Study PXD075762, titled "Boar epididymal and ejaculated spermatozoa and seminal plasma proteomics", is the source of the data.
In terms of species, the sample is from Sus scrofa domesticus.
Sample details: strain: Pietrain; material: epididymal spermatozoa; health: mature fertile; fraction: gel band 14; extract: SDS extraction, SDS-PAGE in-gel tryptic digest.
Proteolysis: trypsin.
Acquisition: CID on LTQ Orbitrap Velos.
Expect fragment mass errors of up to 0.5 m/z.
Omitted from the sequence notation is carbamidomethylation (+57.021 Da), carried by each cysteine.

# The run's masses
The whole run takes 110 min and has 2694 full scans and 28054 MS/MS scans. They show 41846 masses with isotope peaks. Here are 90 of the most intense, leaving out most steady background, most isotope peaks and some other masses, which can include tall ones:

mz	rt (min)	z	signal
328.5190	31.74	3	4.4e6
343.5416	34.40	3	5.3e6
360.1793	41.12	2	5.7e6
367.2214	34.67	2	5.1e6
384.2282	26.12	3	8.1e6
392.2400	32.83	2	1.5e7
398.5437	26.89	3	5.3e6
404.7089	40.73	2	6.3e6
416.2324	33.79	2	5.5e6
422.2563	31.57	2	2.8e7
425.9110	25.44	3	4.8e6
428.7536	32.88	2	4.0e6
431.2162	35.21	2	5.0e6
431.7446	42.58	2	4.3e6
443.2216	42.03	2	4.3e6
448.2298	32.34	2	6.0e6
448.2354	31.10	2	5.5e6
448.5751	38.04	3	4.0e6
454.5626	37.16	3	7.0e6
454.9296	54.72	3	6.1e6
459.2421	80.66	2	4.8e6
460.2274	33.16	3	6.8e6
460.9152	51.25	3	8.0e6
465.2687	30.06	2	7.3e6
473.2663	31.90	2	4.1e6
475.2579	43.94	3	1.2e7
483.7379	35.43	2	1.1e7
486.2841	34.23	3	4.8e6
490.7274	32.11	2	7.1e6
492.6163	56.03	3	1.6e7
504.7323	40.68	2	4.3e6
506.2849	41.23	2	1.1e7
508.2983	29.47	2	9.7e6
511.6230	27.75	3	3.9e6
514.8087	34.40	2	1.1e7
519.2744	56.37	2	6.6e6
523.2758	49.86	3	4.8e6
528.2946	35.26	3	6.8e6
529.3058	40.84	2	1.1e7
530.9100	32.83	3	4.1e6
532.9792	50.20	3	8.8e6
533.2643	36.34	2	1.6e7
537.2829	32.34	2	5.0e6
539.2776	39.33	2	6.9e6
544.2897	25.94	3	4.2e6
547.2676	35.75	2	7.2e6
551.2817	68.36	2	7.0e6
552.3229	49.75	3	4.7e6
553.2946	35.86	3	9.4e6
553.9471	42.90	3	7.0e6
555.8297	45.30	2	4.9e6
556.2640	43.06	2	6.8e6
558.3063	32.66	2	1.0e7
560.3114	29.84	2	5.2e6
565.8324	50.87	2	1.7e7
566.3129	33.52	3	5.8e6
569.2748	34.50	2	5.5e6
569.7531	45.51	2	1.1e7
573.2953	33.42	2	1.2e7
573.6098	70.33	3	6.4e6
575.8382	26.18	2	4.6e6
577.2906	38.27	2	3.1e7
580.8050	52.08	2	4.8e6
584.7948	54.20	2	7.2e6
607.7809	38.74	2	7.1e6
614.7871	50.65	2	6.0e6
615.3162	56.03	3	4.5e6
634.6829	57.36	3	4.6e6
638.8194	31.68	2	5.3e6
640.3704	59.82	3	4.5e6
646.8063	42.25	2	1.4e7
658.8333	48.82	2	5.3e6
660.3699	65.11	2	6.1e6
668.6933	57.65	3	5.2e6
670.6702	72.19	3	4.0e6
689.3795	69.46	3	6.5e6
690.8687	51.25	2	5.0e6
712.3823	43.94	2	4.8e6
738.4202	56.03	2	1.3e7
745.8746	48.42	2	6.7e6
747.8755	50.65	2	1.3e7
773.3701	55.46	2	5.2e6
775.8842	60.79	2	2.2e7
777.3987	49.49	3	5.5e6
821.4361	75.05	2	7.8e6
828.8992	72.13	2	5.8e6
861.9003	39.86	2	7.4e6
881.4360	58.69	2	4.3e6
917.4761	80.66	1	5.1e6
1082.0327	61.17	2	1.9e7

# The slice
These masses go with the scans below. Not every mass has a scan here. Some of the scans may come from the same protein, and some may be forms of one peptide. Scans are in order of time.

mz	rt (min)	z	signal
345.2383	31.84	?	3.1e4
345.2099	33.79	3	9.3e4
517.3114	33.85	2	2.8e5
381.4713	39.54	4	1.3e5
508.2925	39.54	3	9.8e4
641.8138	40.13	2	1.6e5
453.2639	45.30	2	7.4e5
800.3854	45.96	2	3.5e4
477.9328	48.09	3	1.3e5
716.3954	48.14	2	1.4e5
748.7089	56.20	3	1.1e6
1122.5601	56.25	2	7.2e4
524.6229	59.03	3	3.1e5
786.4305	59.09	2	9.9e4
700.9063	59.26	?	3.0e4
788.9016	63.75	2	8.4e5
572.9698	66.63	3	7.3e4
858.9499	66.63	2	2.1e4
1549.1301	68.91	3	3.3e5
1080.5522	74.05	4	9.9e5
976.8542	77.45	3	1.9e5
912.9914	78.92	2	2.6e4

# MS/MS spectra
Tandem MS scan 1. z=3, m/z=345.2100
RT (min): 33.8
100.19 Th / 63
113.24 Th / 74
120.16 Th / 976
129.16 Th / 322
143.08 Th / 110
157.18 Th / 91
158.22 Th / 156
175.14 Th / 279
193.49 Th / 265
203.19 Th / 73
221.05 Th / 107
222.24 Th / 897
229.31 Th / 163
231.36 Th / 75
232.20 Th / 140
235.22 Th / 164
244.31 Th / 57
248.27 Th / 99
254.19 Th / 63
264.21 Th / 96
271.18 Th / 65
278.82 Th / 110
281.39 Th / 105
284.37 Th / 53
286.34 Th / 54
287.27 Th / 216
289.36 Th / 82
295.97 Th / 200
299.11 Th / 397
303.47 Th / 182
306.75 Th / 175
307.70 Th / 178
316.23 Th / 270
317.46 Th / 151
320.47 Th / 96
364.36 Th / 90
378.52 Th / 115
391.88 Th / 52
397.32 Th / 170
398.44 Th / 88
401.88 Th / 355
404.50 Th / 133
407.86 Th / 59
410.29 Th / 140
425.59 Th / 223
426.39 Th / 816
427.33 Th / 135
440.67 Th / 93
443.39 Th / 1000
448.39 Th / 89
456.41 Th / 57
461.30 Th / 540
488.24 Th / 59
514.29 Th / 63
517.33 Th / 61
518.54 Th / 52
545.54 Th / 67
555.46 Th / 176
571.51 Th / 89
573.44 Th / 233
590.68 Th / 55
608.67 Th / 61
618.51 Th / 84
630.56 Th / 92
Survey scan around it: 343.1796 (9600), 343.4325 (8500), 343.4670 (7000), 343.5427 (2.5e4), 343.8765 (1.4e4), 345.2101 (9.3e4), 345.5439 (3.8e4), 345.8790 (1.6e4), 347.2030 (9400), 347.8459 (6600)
Ranked matches:
#1 KIAIFGATGR, probability 98%
From: Flavin reductase (NADPH) (BLVRB, A0A4X1SPS1)
Ion assignments:
immonium F 120.16
y1-H2O or b3^2 157.18
y1 175.14
y5^2 231.36
y2 232.20
b5^2 287.27
b8^2 401.88
b4 426.39
b4+i 427.33
y5 461.30
b5-H2O 555.46
b5 573.44

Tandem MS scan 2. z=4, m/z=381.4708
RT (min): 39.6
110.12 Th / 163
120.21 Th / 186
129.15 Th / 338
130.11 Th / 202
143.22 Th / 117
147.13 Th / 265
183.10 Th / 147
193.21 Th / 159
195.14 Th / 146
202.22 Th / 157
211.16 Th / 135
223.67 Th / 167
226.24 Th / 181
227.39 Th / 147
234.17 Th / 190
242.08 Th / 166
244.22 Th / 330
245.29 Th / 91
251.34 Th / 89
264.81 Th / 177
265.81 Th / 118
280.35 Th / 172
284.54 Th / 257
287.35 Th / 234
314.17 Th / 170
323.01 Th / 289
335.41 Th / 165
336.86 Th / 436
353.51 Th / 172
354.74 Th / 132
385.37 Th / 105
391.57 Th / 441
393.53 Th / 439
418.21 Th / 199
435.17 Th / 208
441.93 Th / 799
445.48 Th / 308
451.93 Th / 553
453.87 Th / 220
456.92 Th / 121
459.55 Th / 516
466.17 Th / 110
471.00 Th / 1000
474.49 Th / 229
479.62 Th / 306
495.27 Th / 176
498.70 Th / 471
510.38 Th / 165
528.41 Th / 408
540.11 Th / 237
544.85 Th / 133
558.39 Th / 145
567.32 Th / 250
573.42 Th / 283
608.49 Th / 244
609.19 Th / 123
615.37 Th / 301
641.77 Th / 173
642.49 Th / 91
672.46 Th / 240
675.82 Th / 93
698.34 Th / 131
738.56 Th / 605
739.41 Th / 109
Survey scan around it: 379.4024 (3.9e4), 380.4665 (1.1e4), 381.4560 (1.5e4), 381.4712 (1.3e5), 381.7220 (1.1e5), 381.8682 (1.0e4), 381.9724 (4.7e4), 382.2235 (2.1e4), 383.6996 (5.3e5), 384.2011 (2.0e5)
Ranked matches:
#1 LGHHLQVPIHFPK, probability 99%
From: Glutathione S-transferase kappa 1 (A0A480THA1)
Ion assignments:
immonium H 110.12
immonium F 120.21
y1-H2O 129.15
a2 143.22
y1 147.13
y2-H2O 226.24
y2 244.22
y3 391.57
b7^2 393.53
b8^2 441.93
b4 445.48
y11^3 451.93
y12^3 471.00
b9^2 498.70
y4-H2O 510.38
y4 528.41
y9^2 540.11
b5 558.39
y10^2 608.49
y6 738.56
y6+i 739.41

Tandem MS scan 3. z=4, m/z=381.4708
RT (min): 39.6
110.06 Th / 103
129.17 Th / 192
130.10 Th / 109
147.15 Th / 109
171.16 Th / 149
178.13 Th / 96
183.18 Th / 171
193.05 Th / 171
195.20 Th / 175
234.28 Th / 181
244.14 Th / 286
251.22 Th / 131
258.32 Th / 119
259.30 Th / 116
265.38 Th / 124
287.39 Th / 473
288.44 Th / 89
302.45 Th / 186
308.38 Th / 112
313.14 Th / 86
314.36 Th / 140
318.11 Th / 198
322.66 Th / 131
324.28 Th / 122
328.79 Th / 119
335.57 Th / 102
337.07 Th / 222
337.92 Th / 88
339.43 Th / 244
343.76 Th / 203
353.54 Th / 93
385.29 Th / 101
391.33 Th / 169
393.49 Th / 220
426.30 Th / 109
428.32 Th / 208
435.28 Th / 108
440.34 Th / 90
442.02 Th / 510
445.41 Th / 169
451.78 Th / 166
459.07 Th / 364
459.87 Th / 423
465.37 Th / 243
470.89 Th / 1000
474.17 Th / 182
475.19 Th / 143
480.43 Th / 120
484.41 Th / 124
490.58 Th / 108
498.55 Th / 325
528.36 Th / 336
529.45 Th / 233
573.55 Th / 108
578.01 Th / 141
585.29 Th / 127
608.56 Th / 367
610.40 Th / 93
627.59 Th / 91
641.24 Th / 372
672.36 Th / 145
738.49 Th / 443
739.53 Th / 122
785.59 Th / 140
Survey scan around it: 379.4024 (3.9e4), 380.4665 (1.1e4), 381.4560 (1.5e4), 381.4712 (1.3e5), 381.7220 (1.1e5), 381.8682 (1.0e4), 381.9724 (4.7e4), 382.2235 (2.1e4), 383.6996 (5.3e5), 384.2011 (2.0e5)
Same precursor as scan 2 and at about the same time. Shared peaks include that scan's b9^2, y1, y2, y3, y4, y6, y10^2 and y12^3.
Ranked matches:
#1 LGHHLQVPIHFPK, probability 99%
From: Glutathione S-transferase kappa 1 (A0A480THA1)
Ion assignments:
immonium H 110.06
y1-H2O 129.17
y1 147.15
b2 171.16
y2 244.14
b6^2 343.76
y3 391.33
b7^2 393.49
b8^2 442.02
b12^3 459.87
y12^3 470.89
b9^2 498.55
y4 528.36
y10^2 608.56
y5 641.24
y6 738.49
y6+i 739.53
b7 785.59

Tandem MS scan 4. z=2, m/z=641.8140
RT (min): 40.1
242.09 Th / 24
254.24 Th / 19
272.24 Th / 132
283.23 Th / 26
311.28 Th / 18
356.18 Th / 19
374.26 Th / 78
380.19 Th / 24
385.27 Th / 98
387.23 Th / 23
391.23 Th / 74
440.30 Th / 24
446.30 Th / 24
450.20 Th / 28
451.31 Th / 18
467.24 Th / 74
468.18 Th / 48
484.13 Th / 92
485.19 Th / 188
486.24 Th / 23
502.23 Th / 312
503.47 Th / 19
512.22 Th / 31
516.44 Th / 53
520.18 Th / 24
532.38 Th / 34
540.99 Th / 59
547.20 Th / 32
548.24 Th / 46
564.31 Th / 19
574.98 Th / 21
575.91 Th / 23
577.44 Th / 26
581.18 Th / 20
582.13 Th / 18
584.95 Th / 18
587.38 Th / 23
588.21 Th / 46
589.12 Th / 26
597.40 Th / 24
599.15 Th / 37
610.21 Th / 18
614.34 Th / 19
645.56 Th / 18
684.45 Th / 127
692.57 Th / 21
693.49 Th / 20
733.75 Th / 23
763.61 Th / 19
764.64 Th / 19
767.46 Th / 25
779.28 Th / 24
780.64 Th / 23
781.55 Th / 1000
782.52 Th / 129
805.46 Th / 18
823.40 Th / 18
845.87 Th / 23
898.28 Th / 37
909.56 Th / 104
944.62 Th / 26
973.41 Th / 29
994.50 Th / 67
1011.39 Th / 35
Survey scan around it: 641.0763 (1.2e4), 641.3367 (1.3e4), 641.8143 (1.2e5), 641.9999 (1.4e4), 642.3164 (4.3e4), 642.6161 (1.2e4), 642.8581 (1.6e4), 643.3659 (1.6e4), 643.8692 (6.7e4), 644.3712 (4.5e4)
Ranked matches:
#1 DSGNQPPAMLPR, probability 99%
From: Glutathione S-transferase kappa 1 (A0A480THA1)
Ion assignments:
b3-H2O 242.09
y2 272.24
b4 374.26
y3 385.27
b5-H2O 484.13
b5-NH3 485.19
b5-NH3+i 486.24
b5 502.23
y4 516.44
y5 587.38
b6 599.15
y6 684.45
b8 767.46
y7 781.55
y7+i 782.52
b9 898.28
y8 909.56
b10-NH3 994.50
b10 1011.39

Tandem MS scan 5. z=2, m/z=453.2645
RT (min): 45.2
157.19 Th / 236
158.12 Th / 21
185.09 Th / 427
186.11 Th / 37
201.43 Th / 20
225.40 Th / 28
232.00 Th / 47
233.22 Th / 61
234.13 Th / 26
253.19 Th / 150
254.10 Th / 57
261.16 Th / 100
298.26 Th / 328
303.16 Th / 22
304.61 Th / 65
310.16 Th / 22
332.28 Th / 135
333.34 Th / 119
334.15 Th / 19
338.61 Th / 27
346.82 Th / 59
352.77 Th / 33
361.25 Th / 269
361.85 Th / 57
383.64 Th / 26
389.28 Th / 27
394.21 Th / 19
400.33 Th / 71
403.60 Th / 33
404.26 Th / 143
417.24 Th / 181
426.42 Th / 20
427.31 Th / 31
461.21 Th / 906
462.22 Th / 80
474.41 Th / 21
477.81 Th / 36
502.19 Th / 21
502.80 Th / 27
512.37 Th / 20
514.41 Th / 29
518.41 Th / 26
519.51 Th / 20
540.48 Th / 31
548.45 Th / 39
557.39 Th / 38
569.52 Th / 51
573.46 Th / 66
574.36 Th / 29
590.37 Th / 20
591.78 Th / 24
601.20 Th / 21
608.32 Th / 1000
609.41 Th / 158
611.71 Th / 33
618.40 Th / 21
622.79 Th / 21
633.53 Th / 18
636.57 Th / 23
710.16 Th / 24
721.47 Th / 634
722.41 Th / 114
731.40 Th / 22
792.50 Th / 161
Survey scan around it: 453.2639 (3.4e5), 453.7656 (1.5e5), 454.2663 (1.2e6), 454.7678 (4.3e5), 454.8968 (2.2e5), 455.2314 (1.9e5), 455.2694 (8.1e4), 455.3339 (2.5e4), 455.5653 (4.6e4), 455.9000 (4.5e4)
Ranked matches:
#1 IAIFGATGR, probability 99%
From: Flavin reductase (NADPH) (BLVRB, A0A4X1SPS1)
Ion assignments:
a2 or y1-H2O 157.19
b2 185.09
b3 298.26
y7^2 361.25
y4 404.26
b4-H2O 427.31
y5 461.21
y5+i 462.22
b6 573.46
b6+i 574.36
y6-H2O 590.37
y6 608.32
y6+i 609.41
y7 721.47
y7+i 722.41
b8 731.40
y8 792.50

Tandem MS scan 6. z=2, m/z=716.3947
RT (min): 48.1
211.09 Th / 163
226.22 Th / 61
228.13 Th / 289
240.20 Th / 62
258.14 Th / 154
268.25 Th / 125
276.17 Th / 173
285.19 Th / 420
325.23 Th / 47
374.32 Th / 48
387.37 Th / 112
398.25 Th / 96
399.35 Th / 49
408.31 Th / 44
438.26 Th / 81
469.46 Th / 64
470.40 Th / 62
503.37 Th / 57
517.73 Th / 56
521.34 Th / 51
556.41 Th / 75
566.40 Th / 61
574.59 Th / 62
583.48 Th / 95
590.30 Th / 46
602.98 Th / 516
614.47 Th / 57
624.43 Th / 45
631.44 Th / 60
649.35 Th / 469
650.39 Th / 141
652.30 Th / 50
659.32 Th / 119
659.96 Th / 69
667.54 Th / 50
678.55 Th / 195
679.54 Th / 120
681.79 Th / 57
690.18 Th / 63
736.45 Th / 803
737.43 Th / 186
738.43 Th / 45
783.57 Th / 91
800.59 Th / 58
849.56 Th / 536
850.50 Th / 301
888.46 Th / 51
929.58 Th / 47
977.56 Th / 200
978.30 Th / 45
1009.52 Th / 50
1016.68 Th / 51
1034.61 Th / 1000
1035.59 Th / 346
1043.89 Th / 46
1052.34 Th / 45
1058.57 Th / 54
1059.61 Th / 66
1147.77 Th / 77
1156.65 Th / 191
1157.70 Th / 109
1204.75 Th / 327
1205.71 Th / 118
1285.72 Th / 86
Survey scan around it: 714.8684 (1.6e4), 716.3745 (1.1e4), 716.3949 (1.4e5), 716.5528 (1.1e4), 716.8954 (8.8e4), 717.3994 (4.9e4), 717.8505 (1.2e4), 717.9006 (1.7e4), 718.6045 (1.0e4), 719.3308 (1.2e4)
Ranked matches:
#1 NLGIGKISPFEEK, probability 99%
From: Malate dehydrogenase, mitochondrial (MDH2, P00346)
Ion assignments:
b2-NH3 211.09
b2 228.13
y2-H2O 258.14
b3-NH3 268.25
y2 276.17
b3 285.19
b4 398.25
b5-NH3 438.26
y9^2 517.73
b6-NH3 566.40
y10^2 574.59
b6 583.48
y11^2 602.98
y5 649.35
y5+i 650.39
y12^2 659.32
b7-H2O 678.55
y6 736.45
y6+i 737.43
b8 783.57
y7 849.56
y7+i 850.50
y8 977.56
b10-H2O 1009.52
y9-H2O 1016.68
y9 1034.61
y9+i 1035.59
y10 1147.77
b11 1156.65
b11+i 1157.70
y11 1204.75
y11+i 1205.71
b12 1285.72

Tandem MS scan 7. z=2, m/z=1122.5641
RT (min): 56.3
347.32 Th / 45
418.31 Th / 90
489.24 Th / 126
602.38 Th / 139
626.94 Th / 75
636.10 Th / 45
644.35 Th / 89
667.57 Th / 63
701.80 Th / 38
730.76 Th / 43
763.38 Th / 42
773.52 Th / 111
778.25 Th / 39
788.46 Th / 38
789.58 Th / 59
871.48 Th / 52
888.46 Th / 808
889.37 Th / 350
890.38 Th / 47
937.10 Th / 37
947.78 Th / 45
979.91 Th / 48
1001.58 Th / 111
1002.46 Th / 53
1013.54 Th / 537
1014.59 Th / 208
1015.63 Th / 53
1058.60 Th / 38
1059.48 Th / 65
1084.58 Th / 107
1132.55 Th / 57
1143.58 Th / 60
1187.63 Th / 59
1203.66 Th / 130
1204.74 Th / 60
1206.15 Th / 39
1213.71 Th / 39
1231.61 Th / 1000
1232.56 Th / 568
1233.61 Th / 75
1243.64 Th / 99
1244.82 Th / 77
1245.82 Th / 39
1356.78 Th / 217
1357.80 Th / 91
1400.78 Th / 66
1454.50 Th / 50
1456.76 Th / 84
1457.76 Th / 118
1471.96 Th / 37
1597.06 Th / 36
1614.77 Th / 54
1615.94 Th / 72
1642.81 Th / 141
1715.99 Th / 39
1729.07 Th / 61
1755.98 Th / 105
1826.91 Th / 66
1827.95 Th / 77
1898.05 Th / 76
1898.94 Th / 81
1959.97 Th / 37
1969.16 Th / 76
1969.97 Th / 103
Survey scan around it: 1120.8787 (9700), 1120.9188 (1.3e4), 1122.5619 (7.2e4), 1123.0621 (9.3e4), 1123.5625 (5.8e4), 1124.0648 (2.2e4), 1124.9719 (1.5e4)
Ranked matches:
#1 VWSRDEDITEPQSVLAAAEK, probability 99%
From: a variant or close relative of Glutathione S-transferase kappa 1 (A0A480THA1)
Ion assignments:
y3 347.32
y4 418.31
y5 489.24
y6 602.38
b5 644.35
b6 773.52
y8 788.46
b7-NH3 871.48
b7 888.46
b7+i 889.37
b8 1001.58
b8+i 1002.46
y10 1013.54
y10+i 1014.59
b9-H2O 1084.58
a10 1203.66
b10-H2O 1213.71
b10 1231.61
b10+i 1232.56
y12 1243.64
y12+i 1244.82
y13 1356.78
y13+i 1357.80
b12 1456.76
a14 1614.77
b14 1642.81
y16 1715.99
b15 1755.98
b16 1826.91
b16+i 1827.95
b17 1898.05
b17+i 1898.94
b18 1969.16
b18+i 1969.97

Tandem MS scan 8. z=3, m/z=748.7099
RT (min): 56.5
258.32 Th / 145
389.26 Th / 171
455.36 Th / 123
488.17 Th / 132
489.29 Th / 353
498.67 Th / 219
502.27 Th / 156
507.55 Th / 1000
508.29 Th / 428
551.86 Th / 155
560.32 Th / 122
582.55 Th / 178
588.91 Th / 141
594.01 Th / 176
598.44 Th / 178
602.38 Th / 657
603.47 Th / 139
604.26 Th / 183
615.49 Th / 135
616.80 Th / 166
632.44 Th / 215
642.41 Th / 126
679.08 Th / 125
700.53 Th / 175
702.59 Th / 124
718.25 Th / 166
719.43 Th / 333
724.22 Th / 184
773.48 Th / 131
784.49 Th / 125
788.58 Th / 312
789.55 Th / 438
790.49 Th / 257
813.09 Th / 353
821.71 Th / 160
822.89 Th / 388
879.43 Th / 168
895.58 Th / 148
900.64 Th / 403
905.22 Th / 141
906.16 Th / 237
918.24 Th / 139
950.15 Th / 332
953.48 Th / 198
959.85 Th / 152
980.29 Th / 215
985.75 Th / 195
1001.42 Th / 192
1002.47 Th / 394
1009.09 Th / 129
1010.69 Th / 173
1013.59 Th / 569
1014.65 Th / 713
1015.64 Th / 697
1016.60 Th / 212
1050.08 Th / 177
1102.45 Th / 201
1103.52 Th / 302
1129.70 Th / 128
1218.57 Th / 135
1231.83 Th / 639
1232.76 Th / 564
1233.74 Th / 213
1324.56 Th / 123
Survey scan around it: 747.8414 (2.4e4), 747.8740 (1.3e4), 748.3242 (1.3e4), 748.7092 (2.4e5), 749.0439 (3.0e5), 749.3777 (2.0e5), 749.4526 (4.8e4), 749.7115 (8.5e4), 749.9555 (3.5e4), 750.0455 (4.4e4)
Same neutral mass as scan 7, at another charge and at about the same time. Recurring here: scan 7's b6, b8, y5, y6, y8 and y10.
Ranked matches:
#1 VWSRDEDITEPQSVLAAAEK, probability 90%
From: a variant or close relative of Glutathione S-transferase kappa 1 (A0A480THA1)
Ion assignments:
y5 489.29
y10^2 507.55
b9^2 551.86
y6 602.38
y6+i 603.47
y13^2 679.08
b6 773.48
y8 788.58
b14-H2O^2 813.09
b16-H2O^2 905.22
y18^2 980.29
b8 1001.42
y10 1013.59
b9 1102.45

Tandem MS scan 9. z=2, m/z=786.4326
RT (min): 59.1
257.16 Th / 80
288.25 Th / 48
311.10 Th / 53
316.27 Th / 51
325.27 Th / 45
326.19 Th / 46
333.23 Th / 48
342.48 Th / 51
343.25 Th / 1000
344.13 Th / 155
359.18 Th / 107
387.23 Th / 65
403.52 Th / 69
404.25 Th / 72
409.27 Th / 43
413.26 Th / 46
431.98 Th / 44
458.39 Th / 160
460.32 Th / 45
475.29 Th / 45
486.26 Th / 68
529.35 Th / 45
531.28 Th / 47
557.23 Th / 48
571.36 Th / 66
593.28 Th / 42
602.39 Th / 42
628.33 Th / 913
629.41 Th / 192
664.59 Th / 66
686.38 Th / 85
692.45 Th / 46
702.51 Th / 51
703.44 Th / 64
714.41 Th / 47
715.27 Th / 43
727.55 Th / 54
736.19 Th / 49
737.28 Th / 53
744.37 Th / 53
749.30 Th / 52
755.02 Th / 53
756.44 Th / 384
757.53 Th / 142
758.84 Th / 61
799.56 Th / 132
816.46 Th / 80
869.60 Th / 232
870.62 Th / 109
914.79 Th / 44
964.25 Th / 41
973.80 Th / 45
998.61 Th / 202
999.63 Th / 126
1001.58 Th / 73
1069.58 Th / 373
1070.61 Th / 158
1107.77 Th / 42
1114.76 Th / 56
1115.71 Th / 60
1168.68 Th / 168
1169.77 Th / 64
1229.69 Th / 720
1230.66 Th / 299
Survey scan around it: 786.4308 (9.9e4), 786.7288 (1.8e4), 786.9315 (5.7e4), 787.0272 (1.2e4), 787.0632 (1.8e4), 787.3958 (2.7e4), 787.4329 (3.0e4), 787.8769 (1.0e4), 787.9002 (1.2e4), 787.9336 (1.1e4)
Ranked matches:
#1 ANAFVAELKGLDPAR, probability 99%
From: Malate dehydrogenase, mitochondrial (MDH2, P00346)
Ion assignments:
b3 257.16
y3-H2O 325.27
y3-NH3 326.19
y3 343.25
b4-NH3 387.23
b4 404.25
y4 458.39
a5 475.29
b5-NH3 486.26
b6-NH3 557.23
y5 571.36
y6 628.33
y6+i 629.41
b7-NH3 686.38
b7 703.44
y7 756.44
y7+i 757.53
b8-NH3 799.56
b8 816.46
y8 869.60
y8+i 870.62
y9 998.61
y9+i 999.63
b10 1001.58
y10 1069.58
y10+i 1070.61
b11 1114.76
y11 1168.68
y11+i 1169.77
b12 1229.69
b12+i 1230.66

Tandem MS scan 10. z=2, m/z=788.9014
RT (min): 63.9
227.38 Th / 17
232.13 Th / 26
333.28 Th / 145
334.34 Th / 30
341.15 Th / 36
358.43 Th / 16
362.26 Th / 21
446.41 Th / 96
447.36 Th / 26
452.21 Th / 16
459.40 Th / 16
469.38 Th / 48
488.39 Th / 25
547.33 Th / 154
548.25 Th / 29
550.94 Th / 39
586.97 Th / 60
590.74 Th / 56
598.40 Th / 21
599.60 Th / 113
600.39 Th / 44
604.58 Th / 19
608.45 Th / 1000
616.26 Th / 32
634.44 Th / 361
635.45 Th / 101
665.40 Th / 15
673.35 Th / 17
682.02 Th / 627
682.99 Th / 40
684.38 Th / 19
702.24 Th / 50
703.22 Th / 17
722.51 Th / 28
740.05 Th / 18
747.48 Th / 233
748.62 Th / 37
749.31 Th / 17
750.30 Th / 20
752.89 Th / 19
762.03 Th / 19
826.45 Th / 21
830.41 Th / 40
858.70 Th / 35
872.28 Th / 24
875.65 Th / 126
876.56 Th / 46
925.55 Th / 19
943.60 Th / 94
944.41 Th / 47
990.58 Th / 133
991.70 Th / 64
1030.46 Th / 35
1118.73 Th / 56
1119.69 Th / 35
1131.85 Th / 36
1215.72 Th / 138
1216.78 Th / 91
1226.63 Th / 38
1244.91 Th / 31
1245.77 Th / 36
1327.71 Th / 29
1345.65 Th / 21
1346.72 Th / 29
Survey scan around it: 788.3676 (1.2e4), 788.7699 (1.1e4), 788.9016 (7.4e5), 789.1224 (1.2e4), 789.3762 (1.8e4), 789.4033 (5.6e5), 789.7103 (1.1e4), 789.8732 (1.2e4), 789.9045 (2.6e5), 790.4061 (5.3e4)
Ranked matches:
#1 VDFPQDQLSTLTGR, probability 99%
From: Malate dehydrogenase, mitochondrial (MDH2, P00346)
Ion assignments:
y2 232.13
y3 333.28
b3 362.26
y4 446.41
y4+i 447.36
y5 547.33
y5+i 548.25
y11-H2O^2 599.60
y11^2 608.45
y6 634.44
y6+i 635.45
y12^2 682.02
b6-H2O 684.38
b6 702.24
b6+i 703.22
y7 747.48
y7+i 748.62
b7 830.41
y8 875.65
y8+i 876.56
b8-H2O 925.55
b8 943.60
b8+i 944.41
y9 990.58
y9+i 991.70
b9 1030.46
y10 1118.73
y10+i 1119.69
y11 1215.72
y11+i 1216.78
b11-H2O 1226.63
b12-H2O 1327.71
b12 1345.65

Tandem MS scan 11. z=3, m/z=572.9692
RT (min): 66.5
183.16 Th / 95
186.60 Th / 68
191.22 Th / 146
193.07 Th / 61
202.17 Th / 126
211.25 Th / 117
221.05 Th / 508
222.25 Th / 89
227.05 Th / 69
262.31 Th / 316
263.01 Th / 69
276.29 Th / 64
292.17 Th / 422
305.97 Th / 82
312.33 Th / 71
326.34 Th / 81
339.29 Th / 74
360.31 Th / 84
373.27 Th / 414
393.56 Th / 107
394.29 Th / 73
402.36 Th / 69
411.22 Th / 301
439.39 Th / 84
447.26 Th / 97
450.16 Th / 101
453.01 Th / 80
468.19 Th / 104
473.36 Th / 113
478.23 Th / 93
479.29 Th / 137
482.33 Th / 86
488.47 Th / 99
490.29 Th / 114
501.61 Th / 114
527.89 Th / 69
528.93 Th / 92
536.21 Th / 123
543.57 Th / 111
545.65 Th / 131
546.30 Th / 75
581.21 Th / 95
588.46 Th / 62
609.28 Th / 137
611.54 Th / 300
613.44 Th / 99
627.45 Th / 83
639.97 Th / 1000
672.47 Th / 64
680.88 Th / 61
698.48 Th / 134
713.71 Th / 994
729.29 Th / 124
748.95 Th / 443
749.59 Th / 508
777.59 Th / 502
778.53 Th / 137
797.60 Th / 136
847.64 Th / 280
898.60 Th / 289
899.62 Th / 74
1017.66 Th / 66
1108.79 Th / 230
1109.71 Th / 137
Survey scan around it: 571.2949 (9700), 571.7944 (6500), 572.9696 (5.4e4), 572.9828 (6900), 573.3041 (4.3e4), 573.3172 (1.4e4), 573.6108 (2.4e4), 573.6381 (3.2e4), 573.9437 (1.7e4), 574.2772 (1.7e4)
Ranked matches:
#1 YGAFGLPITVAHLDDK, probability 99%
From: Glutathione S-transferase kappa 1 (A0A480THA1)
Ion assignments:
a2 193.07
b2 221.05
y2 262.31
b3 292.17
y3-NH3 360.31
b4 439.39
y8^2 450.16
y4-NH3 473.36
b5-H2O 478.23
y4 490.29
b10-H2O^2 501.61
b6 or y5-H2O 609.28
y11^2 611.54
y5 627.45
y12^2 639.97
y6 698.48
y13^2 713.71
y14^2 748.95
y15^2 777.59
y7 797.60
y8 898.60
y8+i 899.62
y10 1108.79
y10+i 1109.71

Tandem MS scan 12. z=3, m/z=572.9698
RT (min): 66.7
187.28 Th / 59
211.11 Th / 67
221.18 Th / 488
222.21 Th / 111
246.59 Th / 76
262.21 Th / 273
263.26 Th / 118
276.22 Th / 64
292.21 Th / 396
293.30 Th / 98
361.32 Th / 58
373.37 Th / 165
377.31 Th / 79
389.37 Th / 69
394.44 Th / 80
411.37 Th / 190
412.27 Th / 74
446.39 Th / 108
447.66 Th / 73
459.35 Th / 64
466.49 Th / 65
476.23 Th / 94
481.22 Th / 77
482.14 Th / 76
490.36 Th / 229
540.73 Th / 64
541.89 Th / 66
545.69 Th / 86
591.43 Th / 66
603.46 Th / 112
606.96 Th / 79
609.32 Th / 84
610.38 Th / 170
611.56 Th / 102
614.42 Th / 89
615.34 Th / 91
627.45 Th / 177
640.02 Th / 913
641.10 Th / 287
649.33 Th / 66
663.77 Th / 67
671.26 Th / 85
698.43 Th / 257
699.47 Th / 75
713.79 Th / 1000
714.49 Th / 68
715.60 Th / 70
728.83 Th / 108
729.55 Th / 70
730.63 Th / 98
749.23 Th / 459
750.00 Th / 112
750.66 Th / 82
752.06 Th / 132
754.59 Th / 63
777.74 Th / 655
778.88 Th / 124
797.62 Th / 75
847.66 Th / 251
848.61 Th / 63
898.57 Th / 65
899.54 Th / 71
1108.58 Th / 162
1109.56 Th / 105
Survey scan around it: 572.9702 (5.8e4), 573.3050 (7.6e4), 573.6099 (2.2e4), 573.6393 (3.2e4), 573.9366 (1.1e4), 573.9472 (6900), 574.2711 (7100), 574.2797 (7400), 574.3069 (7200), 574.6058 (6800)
The same precursor as scan 11 and at about the same time. Shared peaks include that scan's y6, y7, y8, y10, y12^2, y13^2, y14^2 and y15^2.
Ranked matches:
#1 YGAFGLPITVAHLDDK, probability 99%
From: Glutathione S-transferase kappa 1 (A0A480THA1)
Ion assignments:
b2 221.18
y2 262.21
b3 292.21
y3 377.31
y13^3 476.23
y4 490.36
b6-H2O 591.43
b6 609.32
y5-NH3 610.38
b12^2 614.42
y5 627.45
y12^2 640.02
b13^2 671.26
y6 698.43
y6+i 699.47
y13^2 713.79
b14^2 728.83
y14^2 749.23
y15^2 777.74
y7 797.62
y8 898.57
y10 1108.58
y10+i 1109.56

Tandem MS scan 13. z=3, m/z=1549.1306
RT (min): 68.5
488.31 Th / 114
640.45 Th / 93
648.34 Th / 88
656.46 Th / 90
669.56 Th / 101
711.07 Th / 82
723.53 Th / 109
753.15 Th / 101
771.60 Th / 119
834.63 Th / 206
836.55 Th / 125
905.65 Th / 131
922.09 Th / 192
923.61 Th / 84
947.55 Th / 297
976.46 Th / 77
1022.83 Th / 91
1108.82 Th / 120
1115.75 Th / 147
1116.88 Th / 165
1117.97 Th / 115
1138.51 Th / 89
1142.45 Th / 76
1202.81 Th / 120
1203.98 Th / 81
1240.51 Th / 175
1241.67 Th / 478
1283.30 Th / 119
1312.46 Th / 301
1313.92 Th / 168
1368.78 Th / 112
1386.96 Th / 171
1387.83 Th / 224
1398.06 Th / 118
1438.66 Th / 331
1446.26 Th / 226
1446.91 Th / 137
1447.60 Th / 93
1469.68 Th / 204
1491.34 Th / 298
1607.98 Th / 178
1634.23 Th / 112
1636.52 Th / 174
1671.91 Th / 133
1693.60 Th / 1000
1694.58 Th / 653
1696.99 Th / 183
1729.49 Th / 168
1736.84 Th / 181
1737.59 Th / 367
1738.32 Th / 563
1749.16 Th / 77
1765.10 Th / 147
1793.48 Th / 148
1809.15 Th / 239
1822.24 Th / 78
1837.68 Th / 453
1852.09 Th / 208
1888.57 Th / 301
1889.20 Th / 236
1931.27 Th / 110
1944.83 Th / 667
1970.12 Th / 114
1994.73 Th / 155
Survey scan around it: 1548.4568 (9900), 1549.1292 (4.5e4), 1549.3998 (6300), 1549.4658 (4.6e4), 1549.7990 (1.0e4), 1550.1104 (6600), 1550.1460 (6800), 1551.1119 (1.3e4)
Ranked matches: not identified

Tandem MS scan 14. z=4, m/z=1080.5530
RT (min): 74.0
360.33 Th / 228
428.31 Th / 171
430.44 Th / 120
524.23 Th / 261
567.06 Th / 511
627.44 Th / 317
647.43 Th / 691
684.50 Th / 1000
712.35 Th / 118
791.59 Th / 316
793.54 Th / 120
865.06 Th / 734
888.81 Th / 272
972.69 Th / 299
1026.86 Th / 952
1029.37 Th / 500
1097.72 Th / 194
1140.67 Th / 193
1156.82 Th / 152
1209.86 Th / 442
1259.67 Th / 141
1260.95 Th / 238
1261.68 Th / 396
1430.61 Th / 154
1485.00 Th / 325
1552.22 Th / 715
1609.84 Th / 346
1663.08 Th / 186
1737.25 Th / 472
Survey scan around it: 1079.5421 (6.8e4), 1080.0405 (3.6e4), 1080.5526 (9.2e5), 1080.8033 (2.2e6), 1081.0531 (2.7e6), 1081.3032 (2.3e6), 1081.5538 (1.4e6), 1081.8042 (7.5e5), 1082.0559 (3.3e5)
Ranked matches: no reliable match

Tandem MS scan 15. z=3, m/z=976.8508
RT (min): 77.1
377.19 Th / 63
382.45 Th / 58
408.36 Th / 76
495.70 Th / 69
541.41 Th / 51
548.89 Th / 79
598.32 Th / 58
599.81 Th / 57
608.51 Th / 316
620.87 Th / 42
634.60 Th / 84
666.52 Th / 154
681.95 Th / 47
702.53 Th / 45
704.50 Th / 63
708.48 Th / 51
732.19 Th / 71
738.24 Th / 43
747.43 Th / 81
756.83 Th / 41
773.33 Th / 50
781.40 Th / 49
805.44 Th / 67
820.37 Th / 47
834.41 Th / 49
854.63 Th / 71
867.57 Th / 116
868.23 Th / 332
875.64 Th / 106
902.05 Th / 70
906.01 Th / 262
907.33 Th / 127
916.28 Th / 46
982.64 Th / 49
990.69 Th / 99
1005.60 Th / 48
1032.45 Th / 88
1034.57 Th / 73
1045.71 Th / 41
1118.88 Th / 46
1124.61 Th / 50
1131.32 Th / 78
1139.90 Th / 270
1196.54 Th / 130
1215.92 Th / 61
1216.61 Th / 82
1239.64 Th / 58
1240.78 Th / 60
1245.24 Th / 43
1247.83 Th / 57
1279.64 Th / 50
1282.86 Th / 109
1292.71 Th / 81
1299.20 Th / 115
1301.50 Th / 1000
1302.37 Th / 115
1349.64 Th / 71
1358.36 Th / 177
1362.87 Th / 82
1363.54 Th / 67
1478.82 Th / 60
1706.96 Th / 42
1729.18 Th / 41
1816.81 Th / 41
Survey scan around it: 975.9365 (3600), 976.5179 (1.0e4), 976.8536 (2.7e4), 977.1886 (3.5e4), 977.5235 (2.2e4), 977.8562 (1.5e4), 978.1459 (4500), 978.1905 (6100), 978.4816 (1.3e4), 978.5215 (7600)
Compared with scan 10, this peptide measures about 1351.74 Da heavier. Shared peaks include that scan's y7, y8, y9, y11, y11^2 and y12^2.
Ranked matches:
#1 TIIPLISQCTPKVDFPQDQLSTLTGR, probability 99%
From: Malate dehydrogenase, mitochondrial (MDH2, P00346)
Ion assignments:
y11^2 608.51
y6 or b6-NH3 634.60
y12^2 681.95
y7 747.43
y23^3 868.23
y8 875.64
y9 990.69
y18^2 1032.45
y20^2 1139.90
y21^2 1196.54
y11 1215.92
y23^2 1301.50
y12 1362.87

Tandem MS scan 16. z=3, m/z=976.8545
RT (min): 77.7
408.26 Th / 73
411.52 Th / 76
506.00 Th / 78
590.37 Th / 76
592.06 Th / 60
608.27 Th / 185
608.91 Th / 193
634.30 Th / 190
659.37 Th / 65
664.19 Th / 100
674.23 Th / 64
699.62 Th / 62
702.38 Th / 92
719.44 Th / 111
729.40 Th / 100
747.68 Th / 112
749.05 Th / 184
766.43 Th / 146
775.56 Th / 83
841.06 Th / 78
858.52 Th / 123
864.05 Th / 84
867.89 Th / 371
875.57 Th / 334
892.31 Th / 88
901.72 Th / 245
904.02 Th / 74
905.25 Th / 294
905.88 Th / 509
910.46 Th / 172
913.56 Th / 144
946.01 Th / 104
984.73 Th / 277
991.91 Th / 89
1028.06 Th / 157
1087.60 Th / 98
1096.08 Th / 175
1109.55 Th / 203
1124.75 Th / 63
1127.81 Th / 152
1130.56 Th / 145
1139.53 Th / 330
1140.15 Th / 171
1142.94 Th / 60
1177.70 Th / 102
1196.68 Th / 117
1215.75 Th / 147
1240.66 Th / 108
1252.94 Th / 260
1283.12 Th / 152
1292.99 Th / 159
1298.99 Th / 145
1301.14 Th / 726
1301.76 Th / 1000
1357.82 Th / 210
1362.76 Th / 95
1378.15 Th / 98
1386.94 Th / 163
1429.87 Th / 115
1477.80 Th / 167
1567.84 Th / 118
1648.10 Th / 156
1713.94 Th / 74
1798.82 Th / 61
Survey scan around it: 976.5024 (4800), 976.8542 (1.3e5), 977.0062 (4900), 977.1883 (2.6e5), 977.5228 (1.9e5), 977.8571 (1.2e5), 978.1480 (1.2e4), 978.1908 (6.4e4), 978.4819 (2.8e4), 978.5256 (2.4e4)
The same precursor as scan 15. The peaks in common include that scan's y7, y8, y11, y12, y20^2, y23^2 and y23^3.
Ranked matches:
#1 TIIPLISQCTPKVDFPQDQLSTLTGR, probability 99%
From: Malate dehydrogenase, mitochondrial (MDH2, P00346)
Ion assignments:
y6 634.30
y7-H2O 729.40
y7 747.68
y8-NH3 858.52
y23^3 867.89
y8 875.57
y16^2 901.72
y24^3 or b16^2 905.88
y19^2 1096.08
b10-H2O 1109.55
b10 1127.81
y20^2 1139.53
y11 1215.75
y22^2 1252.94
b23^2 1298.99
y23^2 1301.14
y24^2 1357.82
y12 1362.76
b25^2 1378.15
y13 1477.80
b15 1713.94

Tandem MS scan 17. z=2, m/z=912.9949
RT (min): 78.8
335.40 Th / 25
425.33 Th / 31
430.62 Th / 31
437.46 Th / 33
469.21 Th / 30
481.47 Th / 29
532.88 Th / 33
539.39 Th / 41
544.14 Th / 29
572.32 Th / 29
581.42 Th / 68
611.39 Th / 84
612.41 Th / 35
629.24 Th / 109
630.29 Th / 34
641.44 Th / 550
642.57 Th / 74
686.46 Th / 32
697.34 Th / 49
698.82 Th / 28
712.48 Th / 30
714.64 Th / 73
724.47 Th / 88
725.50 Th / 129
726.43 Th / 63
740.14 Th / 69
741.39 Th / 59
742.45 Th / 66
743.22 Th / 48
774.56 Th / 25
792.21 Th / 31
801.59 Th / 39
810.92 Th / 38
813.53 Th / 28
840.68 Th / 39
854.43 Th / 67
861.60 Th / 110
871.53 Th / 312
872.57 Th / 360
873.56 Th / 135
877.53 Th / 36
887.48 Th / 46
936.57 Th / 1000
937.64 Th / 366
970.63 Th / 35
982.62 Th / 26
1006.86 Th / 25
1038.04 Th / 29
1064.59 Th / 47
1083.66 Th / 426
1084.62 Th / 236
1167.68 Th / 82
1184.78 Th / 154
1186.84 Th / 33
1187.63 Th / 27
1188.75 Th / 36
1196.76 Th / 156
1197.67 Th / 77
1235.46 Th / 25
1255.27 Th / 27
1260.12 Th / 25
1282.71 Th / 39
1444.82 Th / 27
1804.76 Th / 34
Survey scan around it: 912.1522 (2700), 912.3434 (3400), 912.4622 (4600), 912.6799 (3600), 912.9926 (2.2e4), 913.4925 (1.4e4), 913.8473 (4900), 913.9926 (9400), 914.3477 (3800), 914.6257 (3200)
Ranked matches:
#1 GWNTGLLFPVVPSQGPR, probability 90%
From: ABC transporter domain-containing protein (A0A8D0TL81)
Ion assignments:
b6-H2O 611.39
b6 629.24
b6+i 630.29
y6 641.44
y6+i 642.57
b7-H2O 724.47
b7-NH3 or y14-H2O^2 725.50
b7 742.45
a8 861.60
b8-H2O 871.53
b8-NH3 872.57
b8-NH3+i 873.56
y9 936.57
y9+i 937.64
y10 1083.66
y10+i 1084.62
b11-NH3 1167.68
b11 1184.78
y11 1196.76
y11+i 1197.67

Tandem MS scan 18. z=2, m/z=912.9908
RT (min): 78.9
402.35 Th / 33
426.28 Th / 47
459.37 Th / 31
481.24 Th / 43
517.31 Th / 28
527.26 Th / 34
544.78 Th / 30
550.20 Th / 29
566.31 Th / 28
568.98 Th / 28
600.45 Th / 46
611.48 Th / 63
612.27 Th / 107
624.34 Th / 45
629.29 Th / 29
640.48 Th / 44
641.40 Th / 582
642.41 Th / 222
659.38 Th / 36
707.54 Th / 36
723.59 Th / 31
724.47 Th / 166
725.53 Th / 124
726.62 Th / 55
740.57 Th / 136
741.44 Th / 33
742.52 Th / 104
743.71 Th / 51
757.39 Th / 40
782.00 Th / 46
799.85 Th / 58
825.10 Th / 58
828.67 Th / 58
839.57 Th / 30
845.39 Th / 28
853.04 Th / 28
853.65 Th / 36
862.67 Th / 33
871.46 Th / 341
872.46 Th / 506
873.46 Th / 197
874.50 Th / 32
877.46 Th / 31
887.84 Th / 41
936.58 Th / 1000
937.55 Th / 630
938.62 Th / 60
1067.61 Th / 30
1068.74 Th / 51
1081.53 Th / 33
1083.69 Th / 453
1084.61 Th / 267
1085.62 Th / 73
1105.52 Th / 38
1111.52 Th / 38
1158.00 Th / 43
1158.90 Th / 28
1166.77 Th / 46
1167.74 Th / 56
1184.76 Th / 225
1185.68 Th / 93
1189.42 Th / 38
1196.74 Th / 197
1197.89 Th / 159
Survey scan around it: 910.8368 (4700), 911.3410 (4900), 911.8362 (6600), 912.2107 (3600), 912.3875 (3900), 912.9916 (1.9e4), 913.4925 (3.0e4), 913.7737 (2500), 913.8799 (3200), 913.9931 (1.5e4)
Same precursor as scan 17 and at about the same time. Shared peaks include that scan's b6, b7, b11, y6, y9, y10 and y11.
Ranked matches:
#1 GWNTGLLFPVVPSQGPR, probability 90%
From: ABC transporter domain-containing protein (A0A8D0TL81)
Ion assignments:
b4 459.37
b6-NH3 612.27
y6-NH3 624.34
b6 629.29
y6 641.40
y6+i 642.41
b7-H2O 724.47
y7 740.57
y7+i 741.44
b7 742.52
b7+i 743.71
y8 839.57
b8-H2O 871.46
b8-NH3 872.46
b8-NH3+i 873.46
y9 936.58
y9+i 937.55
b10-H2O 1067.61
y10 1083.69
y10+i 1084.61
b11-H2O 1166.77
b11-NH3 1167.74
b11 1184.76
b11+i 1185.68
y11 1196.74
y11+i 1197.89

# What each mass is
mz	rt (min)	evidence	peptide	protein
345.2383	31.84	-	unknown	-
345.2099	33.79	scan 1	KIAIFGATGR	BLVRB
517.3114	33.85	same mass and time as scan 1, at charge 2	KIAIFGATGR	BLVRB
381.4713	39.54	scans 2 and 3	LGHHLQVPIHFPK	Glutathione S-transferase kappa 1 (A0A480THA1)
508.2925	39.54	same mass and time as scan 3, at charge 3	LGHHLQVPIHFPK	Glutathione S-transferase kappa 1 (A0A480THA1)
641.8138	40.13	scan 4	DSGNQPPAMLPR	Glutathione S-transferase kappa 1 (A0A480THA1)
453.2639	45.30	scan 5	IAIFGATGR	BLVRB
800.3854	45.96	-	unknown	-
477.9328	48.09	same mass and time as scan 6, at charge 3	NLGIGKISPFEEK	MDH2
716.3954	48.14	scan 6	NLGIGKISPFEEK	MDH2
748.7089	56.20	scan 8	VWSRDEDITEPQSVLAAAEK	a variant or close relative of Glutathione S-transferase kappa 1 (A0A480THA1)
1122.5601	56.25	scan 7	VWSRDEDITEPQSVLAAAEK	a variant or close relative of Glutathione S-transferase kappa 1 (A0A480THA1)
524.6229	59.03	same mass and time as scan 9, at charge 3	ANAFVAELKGLDPAR	MDH2
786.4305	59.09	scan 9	ANAFVAELKGLDPAR	MDH2
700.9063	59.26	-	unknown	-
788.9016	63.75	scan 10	VDFPQDQLSTLTGR	MDH2
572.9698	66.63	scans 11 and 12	YGAFGLPITVAHLDDK	Glutathione S-transferase kappa 1 (A0A480THA1)
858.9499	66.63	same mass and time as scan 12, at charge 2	YGAFGLPITVAHLDDK	Glutathione S-transferase kappa 1 (A0A480THA1)
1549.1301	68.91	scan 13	unknown	-
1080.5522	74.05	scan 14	unknown	-
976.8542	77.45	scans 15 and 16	TIIPLISQCTPKVDFPQDQLSTLTGR	MDH2
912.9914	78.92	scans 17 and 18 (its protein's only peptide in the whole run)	GWNTGLLFPVVPSQGPR	ABC transporter domain-containing protein (A0A8D0TL81) (rests on one peptide)

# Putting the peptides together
- Scans 1 and 5: 2 peptides of Flavin reductase (NADPH) (BLVRB, A0A4X1SPS1). These scans cover residues 5-14 of its 206 residues.
- Scans 2, 3, 4, 7, 8, 11 and 12: 4 peptides of Glutathione S-transferase kappa 1 (A0A480THA1) or of its close relatives.
- Scans 6, 9, 10, 15 and 16: 4 peptides of Malate dehydrogenase, mitochondrial (MDH2, P00346). These scans cover residues 177-191, 204-229 and 302-314 of its 338 residues.